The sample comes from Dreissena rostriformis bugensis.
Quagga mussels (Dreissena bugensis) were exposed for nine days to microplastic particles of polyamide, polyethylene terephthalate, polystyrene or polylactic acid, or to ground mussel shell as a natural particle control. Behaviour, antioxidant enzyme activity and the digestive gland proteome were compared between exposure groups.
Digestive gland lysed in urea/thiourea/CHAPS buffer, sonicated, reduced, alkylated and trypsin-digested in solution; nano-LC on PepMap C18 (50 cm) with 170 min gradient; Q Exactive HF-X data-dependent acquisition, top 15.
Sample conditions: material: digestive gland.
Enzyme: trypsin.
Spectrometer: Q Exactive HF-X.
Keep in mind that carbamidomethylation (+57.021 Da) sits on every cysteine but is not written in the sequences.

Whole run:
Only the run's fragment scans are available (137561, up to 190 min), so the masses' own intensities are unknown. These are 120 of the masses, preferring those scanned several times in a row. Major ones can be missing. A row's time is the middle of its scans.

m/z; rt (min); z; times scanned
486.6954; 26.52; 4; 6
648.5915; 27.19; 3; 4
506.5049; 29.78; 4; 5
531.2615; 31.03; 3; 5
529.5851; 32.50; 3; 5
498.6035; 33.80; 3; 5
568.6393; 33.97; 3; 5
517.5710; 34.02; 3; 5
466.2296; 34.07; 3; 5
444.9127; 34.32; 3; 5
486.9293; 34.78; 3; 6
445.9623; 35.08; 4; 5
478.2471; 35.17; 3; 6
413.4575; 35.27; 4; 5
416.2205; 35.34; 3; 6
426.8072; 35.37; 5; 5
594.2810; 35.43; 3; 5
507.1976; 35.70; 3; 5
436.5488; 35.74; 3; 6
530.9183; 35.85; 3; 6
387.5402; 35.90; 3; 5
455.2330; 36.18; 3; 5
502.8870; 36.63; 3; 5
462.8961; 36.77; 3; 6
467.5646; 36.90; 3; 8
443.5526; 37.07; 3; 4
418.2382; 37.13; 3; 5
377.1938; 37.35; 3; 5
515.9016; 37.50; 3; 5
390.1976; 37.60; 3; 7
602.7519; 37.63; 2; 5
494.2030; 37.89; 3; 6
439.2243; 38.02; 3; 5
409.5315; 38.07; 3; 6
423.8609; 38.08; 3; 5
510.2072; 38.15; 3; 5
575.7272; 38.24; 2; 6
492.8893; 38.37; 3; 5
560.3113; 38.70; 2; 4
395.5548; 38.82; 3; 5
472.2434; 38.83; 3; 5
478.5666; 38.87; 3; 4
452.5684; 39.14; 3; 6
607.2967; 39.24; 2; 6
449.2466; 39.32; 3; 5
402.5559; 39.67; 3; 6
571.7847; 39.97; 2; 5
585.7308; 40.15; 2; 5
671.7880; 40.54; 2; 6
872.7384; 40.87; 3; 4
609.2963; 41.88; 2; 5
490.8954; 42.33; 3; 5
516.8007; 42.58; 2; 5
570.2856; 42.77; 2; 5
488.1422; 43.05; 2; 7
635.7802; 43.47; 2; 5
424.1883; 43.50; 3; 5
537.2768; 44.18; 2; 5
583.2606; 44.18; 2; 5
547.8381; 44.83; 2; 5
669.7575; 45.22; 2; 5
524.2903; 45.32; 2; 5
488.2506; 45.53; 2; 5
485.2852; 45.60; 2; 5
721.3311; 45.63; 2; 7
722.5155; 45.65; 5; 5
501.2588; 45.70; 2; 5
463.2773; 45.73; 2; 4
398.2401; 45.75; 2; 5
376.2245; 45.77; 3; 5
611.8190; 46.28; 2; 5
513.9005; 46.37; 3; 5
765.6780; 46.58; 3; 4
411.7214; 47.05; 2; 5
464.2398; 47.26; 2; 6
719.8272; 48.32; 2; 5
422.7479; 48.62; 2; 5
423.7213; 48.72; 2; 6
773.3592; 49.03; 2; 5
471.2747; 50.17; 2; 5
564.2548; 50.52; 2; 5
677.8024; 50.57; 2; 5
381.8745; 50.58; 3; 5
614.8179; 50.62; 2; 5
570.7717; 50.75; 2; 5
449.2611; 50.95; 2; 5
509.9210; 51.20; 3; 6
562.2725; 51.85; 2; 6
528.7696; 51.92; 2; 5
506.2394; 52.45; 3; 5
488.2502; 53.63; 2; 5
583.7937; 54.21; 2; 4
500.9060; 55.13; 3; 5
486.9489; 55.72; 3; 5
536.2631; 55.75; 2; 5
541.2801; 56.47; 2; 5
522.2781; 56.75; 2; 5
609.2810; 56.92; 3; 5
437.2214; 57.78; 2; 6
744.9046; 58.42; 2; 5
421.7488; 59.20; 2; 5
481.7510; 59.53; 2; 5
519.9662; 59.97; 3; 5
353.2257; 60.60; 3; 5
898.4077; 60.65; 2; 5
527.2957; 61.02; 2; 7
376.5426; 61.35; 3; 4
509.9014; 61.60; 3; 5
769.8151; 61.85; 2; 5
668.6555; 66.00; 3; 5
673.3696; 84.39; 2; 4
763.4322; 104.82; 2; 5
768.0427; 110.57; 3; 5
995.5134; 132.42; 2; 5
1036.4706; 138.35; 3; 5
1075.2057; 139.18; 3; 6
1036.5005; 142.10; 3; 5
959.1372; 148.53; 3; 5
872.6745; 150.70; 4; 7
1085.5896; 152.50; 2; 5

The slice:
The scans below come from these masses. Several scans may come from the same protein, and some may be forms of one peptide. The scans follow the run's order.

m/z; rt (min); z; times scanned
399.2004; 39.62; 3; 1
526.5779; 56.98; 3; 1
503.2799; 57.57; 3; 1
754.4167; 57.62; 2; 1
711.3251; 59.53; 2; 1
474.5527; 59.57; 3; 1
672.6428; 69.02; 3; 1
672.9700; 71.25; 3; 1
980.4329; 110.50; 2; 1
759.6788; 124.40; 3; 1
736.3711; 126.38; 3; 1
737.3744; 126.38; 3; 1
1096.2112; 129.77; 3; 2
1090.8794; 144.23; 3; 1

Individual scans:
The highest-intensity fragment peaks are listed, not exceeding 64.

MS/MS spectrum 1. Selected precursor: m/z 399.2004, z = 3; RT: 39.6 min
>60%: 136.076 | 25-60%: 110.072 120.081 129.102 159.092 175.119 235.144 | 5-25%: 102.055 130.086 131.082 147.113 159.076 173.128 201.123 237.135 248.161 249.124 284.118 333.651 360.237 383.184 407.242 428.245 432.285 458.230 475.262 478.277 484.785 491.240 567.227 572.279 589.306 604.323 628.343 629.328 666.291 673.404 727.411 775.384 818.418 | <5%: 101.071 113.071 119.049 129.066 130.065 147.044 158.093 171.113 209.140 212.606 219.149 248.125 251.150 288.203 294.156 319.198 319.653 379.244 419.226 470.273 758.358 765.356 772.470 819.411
Peptide candidates:
* YVGTWNN(+0.98)GKR: high, 98%
From: Radial spoke head 1 homolog (DPMN_074130, A0A9D3YIL7, Dreissena polymorpha)
Explained peaks: imm Y at 136.076, y1-NH3 at 158.093, imm W at 159.092, y1 at 175.119, a2 at 235.144, y3 at 360.237, y4 at 475.262, y5-NH3 at 572.279, y5 at 589.306, y6-NH3 at 758.358, y6 at 775.384

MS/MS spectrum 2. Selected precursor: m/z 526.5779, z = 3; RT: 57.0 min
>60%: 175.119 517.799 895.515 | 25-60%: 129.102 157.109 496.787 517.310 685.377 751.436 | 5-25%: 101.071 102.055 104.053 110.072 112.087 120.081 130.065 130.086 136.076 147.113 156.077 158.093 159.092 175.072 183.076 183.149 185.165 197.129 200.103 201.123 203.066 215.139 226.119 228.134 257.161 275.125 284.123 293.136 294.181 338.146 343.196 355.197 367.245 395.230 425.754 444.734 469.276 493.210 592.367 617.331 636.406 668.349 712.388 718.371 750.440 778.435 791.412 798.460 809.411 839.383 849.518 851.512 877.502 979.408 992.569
Peptide candidates:
* AQQSAIEEEVAEHH: medium, 75%
* anything else: very low, 25%
From: Uncharacterized protein (DPMN_036493, A0A9D4M983, Dreissena polymorpha), if the peptide is right
Explained peaks: imm Q at 101.071, imm E at 102.055, imm H at 110.072, y1 at 156.077, b2-NH3 at 183.076, b2 at 200.103, y2-H2O at 275.125, y2 at 293.136, y4 at 493.210, b8-H2O at 839.383, y8 at 979.408

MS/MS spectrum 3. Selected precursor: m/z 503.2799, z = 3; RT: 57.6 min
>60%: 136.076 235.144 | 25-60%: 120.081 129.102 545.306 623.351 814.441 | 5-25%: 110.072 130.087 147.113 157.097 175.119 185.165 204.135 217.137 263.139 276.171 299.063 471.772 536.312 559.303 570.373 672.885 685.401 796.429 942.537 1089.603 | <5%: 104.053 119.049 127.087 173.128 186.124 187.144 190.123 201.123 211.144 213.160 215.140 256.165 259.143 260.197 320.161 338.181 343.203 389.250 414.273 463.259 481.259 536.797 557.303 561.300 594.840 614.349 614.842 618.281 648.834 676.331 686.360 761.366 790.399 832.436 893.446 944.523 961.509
Peptide candidates:
* YVGVFKEDRPLGK: high, 99%
From: Radial spoke head 1 homolog (DPMN_074130, A0A9D3YIL7, Dreissena polymorpha)
Explained peaks: imm F at 120.081, y1-H2O at 129.102, y1-NH3 at 130.087, imm Y at 136.076, y1 at 147.113, internal VG at 157.097, y2-H2O at 186.124, y2 at 204.135, internal PL at 211.144, a2 at 235.144, internal VGV at 256.165, b2 at 263.139, internal FK at 276.171, b3 at 320.161, y6++ at 343.203, y4 at 414.273, y8-NH3++ at 463.259, y8++ at 471.772, y9-NH3++ at 536.797, y9++ at 545.306, y5 at 570.373, y10++ at 594.840, y11-H2O++ at 614.349, y11-NH3++ at 614.842, y11++ at 623.351, y12++ at 672.885, y6 at 685.401, y7-H2O at 796.429, y7 at 814.441, y8 at 942.537, y9 at 1089.603

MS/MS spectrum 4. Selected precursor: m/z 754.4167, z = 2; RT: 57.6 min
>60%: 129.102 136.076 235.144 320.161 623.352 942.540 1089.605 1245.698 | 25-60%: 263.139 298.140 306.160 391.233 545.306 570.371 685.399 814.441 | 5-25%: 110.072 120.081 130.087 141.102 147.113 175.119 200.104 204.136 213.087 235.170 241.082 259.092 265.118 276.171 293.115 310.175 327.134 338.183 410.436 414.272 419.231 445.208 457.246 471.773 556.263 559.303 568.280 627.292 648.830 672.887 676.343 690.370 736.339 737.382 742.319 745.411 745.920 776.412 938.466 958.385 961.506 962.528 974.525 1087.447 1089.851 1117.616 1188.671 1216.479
The same neutral mass as scan 3, at another charge and at about the same time. The peaks in common include that scan's y6, y7, y8, y8++, y9, y9++, y11++ and y12++.
Peptide candidates:
* YVGVFKEDRPLGK: high, 99%
From: Radial spoke head 1 homolog (DPMN_074130, A0A9D3YIL7, Dreissena polymorpha)
Explained peaks: imm F at 120.081, y1-H2O at 129.102, y1-NH3 at 130.087, imm Y at 136.076, y1 at 147.113, y2 at 204.136, a2 at 235.144, b2 at 263.139, internal FK at 276.171, b3 at 320.161, a4 at 391.233, y4 at 414.272, b4 at 419.231, y8++ at 471.773, y9++ at 545.306, y5 at 570.371, y11++ at 623.352, y12++ at 672.887, y6 at 685.399, precursor-H2O++ at 745.411, y7 at 814.441, b8 at 938.466, y8 at 942.540, y9 at 1089.605, y10 at 1188.671, y11 at 1245.698

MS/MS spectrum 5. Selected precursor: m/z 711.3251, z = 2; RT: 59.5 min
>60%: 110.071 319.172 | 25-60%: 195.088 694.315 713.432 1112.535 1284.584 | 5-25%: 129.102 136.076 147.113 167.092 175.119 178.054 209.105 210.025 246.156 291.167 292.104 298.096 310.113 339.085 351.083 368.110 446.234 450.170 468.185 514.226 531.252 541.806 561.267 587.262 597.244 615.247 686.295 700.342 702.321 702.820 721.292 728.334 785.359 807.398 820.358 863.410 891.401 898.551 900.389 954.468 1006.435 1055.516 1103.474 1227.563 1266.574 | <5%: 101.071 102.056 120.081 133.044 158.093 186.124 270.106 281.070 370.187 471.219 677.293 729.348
Peptide candidates:
* HGDGTFIYPDGSR: high, 99%
From: Radial spoke head 1 homolog (DPMN_074130, A0A9D3YIL7, Dreissena polymorpha)
Explained peaks: imm H at 110.071, imm F at 120.081, imm Y at 136.076, y1-NH3 at 158.093, a2 at 167.092, y1 at 175.119, b2 at 195.088, b3-H2O at 292.104, b3 at 310.113, y3 at 319.172, b5-H2O at 450.170, b5 at 468.185, y5-NH3 at 514.226, y5 at 531.252, b6-H2O at 597.244, b6 at 615.247, y6-NH3 at 677.293, y6 at 694.315, a7 at 700.342, precursor-H2O++ at 702.321, precursor-H2O++ iso1 at 702.820, b7 at 728.334, y7 at 807.398, b8 at 891.401, y8 at 954.468, y9 at 1055.516, b10 at 1103.474, y10 at 1112.535, y11 at 1227.563, y12-H2O at 1266.574, y12 at 1284.584

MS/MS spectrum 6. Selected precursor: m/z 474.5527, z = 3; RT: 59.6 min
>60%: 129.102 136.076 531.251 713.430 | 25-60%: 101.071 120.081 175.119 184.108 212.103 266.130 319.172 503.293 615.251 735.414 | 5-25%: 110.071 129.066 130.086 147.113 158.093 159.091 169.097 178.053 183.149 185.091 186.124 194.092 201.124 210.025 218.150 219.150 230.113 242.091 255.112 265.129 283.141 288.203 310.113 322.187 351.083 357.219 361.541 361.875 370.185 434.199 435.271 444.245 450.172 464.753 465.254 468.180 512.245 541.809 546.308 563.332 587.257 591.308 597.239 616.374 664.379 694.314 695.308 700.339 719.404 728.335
Same neutral mass as scan 5, at another charge and at about the same time. Recurring here: scan 5's b3, b5, b6, b7, y1, y3, y5 and y6.
Peptide candidates:
* HGDGTFIYPDGSR: high, 99%
From: Radial spoke head 1 homolog (DPMN_074130, A0A9D3YIL7, Dreissena polymorpha)
Explained peaks: imm H at 110.071, imm F at 120.081, imm Y at 136.076, y1-NH3 at 158.093, y1 at 175.119, y5++ at 266.130, b3 at 310.113, y3 at 319.172, y4 at 434.199, b5-H2O at 450.172, b5 at 468.180, y5 at 531.251, a6 at 587.257, b6-H2O at 597.239, b6 at 615.251, y6 at 694.314, a7 at 700.339, b7 at 728.335

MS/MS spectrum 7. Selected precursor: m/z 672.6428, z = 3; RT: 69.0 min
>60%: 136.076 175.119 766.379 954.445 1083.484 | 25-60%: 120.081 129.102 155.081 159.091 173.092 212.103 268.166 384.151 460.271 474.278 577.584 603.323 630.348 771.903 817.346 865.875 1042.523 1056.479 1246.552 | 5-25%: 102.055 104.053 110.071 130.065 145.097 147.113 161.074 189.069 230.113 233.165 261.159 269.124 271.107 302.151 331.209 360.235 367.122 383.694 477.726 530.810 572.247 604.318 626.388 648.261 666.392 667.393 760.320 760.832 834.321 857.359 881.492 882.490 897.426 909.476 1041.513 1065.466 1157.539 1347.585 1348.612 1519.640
Peptide candidates:
* ATLPNGDTYEGMYENGKR: high, 99%
From: Radial spoke head 1 homolog (DPMN_074130, A0A9D3YIL7, Dreissena polymorpha)
Explained peaks: imm E at 102.055, imm M at 104.053, imm Y at 136.076, a2 at 145.097, b2-H2O at 155.081, internal GM-CO at 161.074, b2 at 173.092, y1 at 175.119, internal GM at 189.069, internal PN at 212.103, b3-H2O at 268.166, internal PNG at 269.124, y3 at 360.235, y6++ at 383.694, internal PNGD at 384.151, y4 at 474.278, y8++ at 477.726, y15+++ at 577.584, y5 at 603.323, internal PNGDTY at 648.261, y13++ at 760.320, y6 at 766.379, y14++ at 817.346, y15-NH3++ at 857.359, y15++ at 865.875, y7 at 897.426, y8 at 954.445, y9-H2O at 1065.466, y9 at 1083.484, y10 at 1246.552, y11 at 1347.585, y13 at 1519.640

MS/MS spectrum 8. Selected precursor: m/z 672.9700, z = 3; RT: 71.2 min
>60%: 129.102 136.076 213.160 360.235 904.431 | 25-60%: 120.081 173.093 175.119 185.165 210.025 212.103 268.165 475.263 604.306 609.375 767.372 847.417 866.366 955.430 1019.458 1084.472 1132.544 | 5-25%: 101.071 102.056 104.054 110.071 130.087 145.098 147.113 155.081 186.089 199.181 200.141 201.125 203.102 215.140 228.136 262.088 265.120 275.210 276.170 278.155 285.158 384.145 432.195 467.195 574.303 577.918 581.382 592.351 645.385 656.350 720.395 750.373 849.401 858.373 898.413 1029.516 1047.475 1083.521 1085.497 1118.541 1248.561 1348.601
Compared with scan 7, the neutral mass is about 0.98 Da heavier. Shared peaks include that scan's b2, y1 and y3. Shifted by that mass: scan 7's y4 to 475.263, y5 to 604.306, y6 to 767.372, y7 to 898.413, y8 to 955.430.
Peptide candidates:
* ATLPNGDTYEGMYEN(+0.98)GKR: high, 99%
From: Radial spoke head 1 homolog (DPMN_074130, A0A9D3YIL7, Dreissena polymorpha)
Explained peaks: imm E at 102.056, imm M at 104.054, imm Y at 136.076, a2 at 145.098, b2-H2O at 155.081, b2 at 173.093, y1 at 175.119, b3-H2O at 268.165, y3 at 360.235, y4 at 475.263, y15+++ at 577.918, y5 at 604.306, y6 at 767.372, y15++ at 866.366, y7 at 898.413, y8 at 955.430, y9 at 1084.472, y11 at 1348.601

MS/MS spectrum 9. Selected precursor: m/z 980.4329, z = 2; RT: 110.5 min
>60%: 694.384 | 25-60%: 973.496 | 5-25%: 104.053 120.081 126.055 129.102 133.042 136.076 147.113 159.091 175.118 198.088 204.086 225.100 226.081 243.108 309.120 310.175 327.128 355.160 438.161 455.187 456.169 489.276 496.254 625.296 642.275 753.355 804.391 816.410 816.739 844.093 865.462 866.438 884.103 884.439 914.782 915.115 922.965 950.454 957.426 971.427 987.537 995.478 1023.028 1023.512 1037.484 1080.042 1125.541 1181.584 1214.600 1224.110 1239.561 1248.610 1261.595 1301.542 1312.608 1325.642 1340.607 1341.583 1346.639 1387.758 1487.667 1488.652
Peptide candidates:
* QNTEFTDEELQEWYK: high, 99%
From: EF-hand domain-containing protein (DPMN_083191, A0A9D3Y8D9, Dreissena polymorpha)
Explained peaks: imm F at 120.081, y1-H2O at 129.102, imm Y at 136.076, y1 at 147.113, imm W at 159.091, b2-H2O at 225.100, b2-NH3 at 226.081, b2 at 243.108, y2 at 310.175, b3-NH3 at 327.128, b4-H2O at 455.187, b4-NH3 at 456.169, y3 at 496.254, y4 at 625.296, y5 at 753.355, y6 at 866.438, precursor-H2O++ at 971.427, y7 at 995.478, y9 at 1239.561, y10 at 1340.607, y11 at 1487.667

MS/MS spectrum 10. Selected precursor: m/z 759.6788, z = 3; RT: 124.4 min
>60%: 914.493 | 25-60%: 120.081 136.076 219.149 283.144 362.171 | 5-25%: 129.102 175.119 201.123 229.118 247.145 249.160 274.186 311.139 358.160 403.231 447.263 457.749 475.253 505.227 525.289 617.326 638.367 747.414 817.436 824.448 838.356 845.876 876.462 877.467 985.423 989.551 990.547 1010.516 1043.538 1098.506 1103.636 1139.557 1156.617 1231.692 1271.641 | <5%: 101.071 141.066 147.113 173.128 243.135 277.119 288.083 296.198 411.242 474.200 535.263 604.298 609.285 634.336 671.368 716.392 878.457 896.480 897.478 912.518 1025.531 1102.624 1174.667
Peptide candidates:
* YFYIN(+0.98)GDTYEGEWLNHVR: fairly high, 90%
From: Radial spoke head 1 homolog (DPMN_074130, A0A9D3YIL7, Dreissena polymorpha)
Explained peaks: imm F at 120.081, imm Y at 136.076, y1 at 175.119, y2 at 274.186, a2 at 283.144, internal N(+0.98)GD at 288.083, b2 at 311.139, y3 at 411.242, b3 at 474.200, y4 at 525.289, y5 at 638.367, y6 at 824.448, y14++ at 845.876, y8 at 1010.516, y9 at 1139.557

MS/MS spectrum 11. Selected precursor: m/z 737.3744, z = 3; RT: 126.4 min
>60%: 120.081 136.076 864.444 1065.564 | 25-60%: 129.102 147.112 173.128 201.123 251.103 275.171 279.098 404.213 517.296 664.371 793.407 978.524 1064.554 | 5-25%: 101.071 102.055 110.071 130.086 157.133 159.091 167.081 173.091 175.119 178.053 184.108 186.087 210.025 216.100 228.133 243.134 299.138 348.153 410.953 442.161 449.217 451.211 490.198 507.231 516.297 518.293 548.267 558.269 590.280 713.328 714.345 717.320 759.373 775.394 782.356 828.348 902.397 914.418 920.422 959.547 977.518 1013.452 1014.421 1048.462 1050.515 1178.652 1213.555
Peptide candidates:
* QMDKNLDGQLSLAEFIEGAK picked at isotope +3: fairly high, 95%
From: EF-hand domain-containing protein (DPMN_083191, A0A9D3Y8D9, Dreissena polymorpha)
Explained peaks: a1 at 101.071, imm E at 102.055, imm F at 120.081, y1-H2O at 129.102, y1-NH3 at 130.086, y1 at 147.112, y2-NH3 at 201.123, y3 at 275.171, internal AEF at 348.153, y4 at 404.213, y5 at 517.296, y6 at 664.371, b6-NH3 at 713.328, y7-H2O at 775.394, y7 at 793.407, b7-NH3 at 828.348, y8 at 864.444, b8 at 902.397, y9 at 977.518, y9 iso1 at 978.524, y10 at 1064.554, y10 iso1 at 1065.564, b11-NH3 at 1213.555

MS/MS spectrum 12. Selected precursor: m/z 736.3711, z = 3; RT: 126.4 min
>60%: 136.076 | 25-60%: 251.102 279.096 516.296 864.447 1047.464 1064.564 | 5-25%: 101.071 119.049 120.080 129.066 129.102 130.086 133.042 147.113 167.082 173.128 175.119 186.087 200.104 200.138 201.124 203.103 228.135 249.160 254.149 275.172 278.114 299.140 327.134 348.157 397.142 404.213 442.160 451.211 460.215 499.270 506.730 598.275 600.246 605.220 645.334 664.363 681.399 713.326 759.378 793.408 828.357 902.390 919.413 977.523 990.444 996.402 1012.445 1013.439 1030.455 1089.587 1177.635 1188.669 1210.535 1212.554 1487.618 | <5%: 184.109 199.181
Peptide candidates:
* QMDKNLDGQLSLAEFIEGAK: high, 99%
From: EF-hand domain-containing protein (DPMN_083191, A0A9D3Y8D9, Dreissena polymorpha)
Explained peaks: a1 at 101.071, imm F at 120.080, y1-H2O at 129.102, y1-NH3 at 130.086, y1 at 147.113, y2-H2O at 200.138, y2-NH3 at 201.124, y3 at 275.172, internal AEF at 348.157, y4 at 404.213, b9-H2O++ at 506.730, b5-NH3 at 600.246, y6 at 664.363, b6-NH3 at 713.326, y7 at 793.408, b7-NH3 at 828.357, y8 at 864.447, b8 at 902.390, y9 at 977.523, b9-H2O at 1012.445, b9-NH3 at 1013.439, b9 at 1030.455, y10 at 1064.564, y11 at 1177.635, b11-H2O at 1212.554

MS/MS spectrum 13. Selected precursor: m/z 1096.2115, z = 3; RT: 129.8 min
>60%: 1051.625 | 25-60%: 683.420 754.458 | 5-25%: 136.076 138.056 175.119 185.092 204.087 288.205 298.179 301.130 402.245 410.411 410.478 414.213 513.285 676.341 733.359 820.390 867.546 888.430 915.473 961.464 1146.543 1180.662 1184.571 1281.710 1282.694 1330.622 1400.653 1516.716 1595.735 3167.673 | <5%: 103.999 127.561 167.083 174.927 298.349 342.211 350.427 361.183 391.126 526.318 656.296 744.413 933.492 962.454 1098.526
Peptide candidates:
* YHLVYGSLYSSELTNE(+14.02)M(+15.99)TE(+14.02)ASLAPLANIR: very low, 10%
* YHLVYGSLYSSE(+14.02)LTNE(+14.02)M(+15.99)TEASLAPLANIR: very low, 10%
* YHLVYGSLYSSE(+14.02)LTNEM(+15.99)TE(+14.02)ASLAPLANIR: very low, 10%
* anything else: medium, 70%
From: FAS1 domain-containing protein (DPMN_136190, A0A9D4G5B9, Dreissena polymorpha), if the peptide is right
Explained peaks for the first candidate: imm Y at 136.076, y1 at 175.119, y2 at 288.205, b2 at 301.130, y6++ at 342.211, y3 at 402.245, b3 at 414.213, b4 at 513.285, b5 at 676.341, y6 at 683.420, b6 at 733.359, y7 at 754.458, b7 at 820.390, y8 at 867.546, b8-H2O at 915.473, b8 at 933.492

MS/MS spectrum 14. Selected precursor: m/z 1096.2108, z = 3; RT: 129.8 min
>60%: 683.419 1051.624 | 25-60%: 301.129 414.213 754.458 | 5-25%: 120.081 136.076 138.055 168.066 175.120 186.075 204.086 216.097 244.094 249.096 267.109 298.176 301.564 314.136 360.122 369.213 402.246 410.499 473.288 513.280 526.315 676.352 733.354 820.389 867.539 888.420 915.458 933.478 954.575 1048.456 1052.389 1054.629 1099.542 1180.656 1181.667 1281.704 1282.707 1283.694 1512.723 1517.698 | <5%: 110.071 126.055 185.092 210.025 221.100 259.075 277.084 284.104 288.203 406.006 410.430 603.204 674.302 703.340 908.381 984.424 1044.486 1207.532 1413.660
Peptide candidates:
* YHLVYGSLYSSE(+14.02)LTNE(+14.02)M(+15.99)TEASLAPLANIR: very low, 35%
* YHLVYGSLYSSE(+14.02)LTNEM(+15.99)TE(+14.02)ASLAPLANIR: very low, 35%
* YHLVYGSLYSSELTNE(+14.02)M(+15.99)TE(+14.02)ASLAPLANIR: very low, 10%
* anything else: very low, 20%
From: FAS1 domain-containing protein (DPMN_136190, A0A9D4G5B9, Dreissena polymorpha)
Explained peaks for the first candidate: imm H at 110.071, imm Y at 136.076, y1 at 175.120, internal TN at 216.097, y2 at 288.203, b2 at 301.129, y7-NH3++ at 369.213, y3 at 402.246, b3 at 414.213, y4 at 473.288, b4 at 513.280, b5 at 676.352, y6 at 683.419, b6 at 733.354, y7 at 754.458, b7 at 820.389, y8 at 867.539, b8-H2O at 915.458, b8 at 933.478, y9 at 954.575, b12 at 1413.660

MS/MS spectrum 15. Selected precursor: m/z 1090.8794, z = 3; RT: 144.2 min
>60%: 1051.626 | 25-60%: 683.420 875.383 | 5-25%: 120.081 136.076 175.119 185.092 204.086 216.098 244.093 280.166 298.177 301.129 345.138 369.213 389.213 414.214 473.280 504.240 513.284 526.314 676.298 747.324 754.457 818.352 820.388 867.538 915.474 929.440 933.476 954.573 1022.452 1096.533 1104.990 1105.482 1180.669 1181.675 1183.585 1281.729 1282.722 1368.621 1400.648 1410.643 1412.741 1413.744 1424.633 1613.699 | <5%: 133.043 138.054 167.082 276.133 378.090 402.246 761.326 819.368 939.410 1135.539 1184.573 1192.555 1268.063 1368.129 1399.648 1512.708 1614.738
Peptide candidates:
* YHLVYGSLYSSELTNE(+14.02)MTE(+14.02)ASLAPLANIR: medium, 70%
* anything else: very low, 30%
From: FAS1 domain-containing protein (DPMN_136190, A0A9D4G5B9, Dreissena polymorpha), if the peptide is right
Explained peaks: imm Y at 136.076, y1 at 175.119, b2 at 301.129, y7-NH3++ at 369.213, y3 at 402.246, b3 at 414.214, y4 at 473.280, b4 at 513.284, y6 at 683.420, y7 at 754.457, b7 at 820.388, y8 at 867.538, b8-H2O at 915.474, b8 at 933.476, y9 at 954.573, b9 at 1096.533, b10 at 1183.585, b12 at 1399.648, b12 iso1 at 1400.648

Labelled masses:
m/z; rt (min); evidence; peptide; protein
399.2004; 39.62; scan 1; YVGTWNN(+0.98)GKR; Radial spoke head 1 homolog (A0A9D3YIL7)
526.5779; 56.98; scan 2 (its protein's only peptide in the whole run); AQQSAIEEEVAEHH (uncertain); Uncharacterized protein (A0A9D4M983), if the peptide is right (rests on one peptide)
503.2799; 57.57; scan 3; YVGVFKEDRPLGK; Radial spoke head 1 homolog (A0A9D3YIL7)
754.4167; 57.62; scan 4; YVGVFKEDRPLGK; Radial spoke head 1 homolog (A0A9D3YIL7)
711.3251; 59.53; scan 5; HGDGTFIYPDGSR; Radial spoke head 1 homolog (A0A9D3YIL7)
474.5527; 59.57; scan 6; HGDGTFIYPDGSR; Radial spoke head 1 homolog (A0A9D3YIL7)
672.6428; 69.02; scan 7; ATLPNGDTYEGMYENGKR; Radial spoke head 1 homolog (A0A9D3YIL7)
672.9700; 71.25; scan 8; ATLPNGDTYEGMYEN(+0.98)GKR; Radial spoke head 1 homolog (A0A9D3YIL7)
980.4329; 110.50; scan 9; QNTEFTDEELQEWYK; EF-hand domain-containing protein (A0A9D3Y8D9)
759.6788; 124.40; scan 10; YFYIN(+0.98)GDTYEGEWLNHVR; Radial spoke head 1 homolog (A0A9D3YIL7)
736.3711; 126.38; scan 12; QMDKNLDGQLSLAEFIEGAK; EF-hand domain-containing protein (A0A9D3Y8D9)
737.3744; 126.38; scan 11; QMDKNLDGQLSLAEFIEGAK picked at isotope +3; EF-hand domain-containing protein (A0A9D3Y8D9)
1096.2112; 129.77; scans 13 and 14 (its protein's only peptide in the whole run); YHLVYGSLYSSE(+14.02)LTNE(+14.02)M(+15.99)TEASLAPLANIR (site uncertain); FAS1 domain-containing protein (A0A9D4G5B9) (rests on one peptide)
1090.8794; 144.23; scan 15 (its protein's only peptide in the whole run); YHLVYGSLYSSELTNE(+14.02)MTE(+14.02)ASLAPLANIR (uncertain); FAS1 domain-containing protein (A0A9D4G5B9), if the peptide is right (rests on one peptide)

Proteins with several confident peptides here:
- Scans 1, 3, 4, 5, 6, 7, 8 and 10: 5 peptides of Radial spoke head 1 homolog (DPMN_074130, A0A9D3YIL7, Dreissena polymorpha). These scans cover residues 36-53, 77-89, 105-122, 137-146 and 159-171 of its 249 residues.
- Scans 9, 11 and 12: 2 peptides of EF-hand domain-containing protein (DPMN_083191, A0A9D3Y8D9, Dreissena polymorpha). These scans cover residues 18-32 and 155-174 of its 191 residues.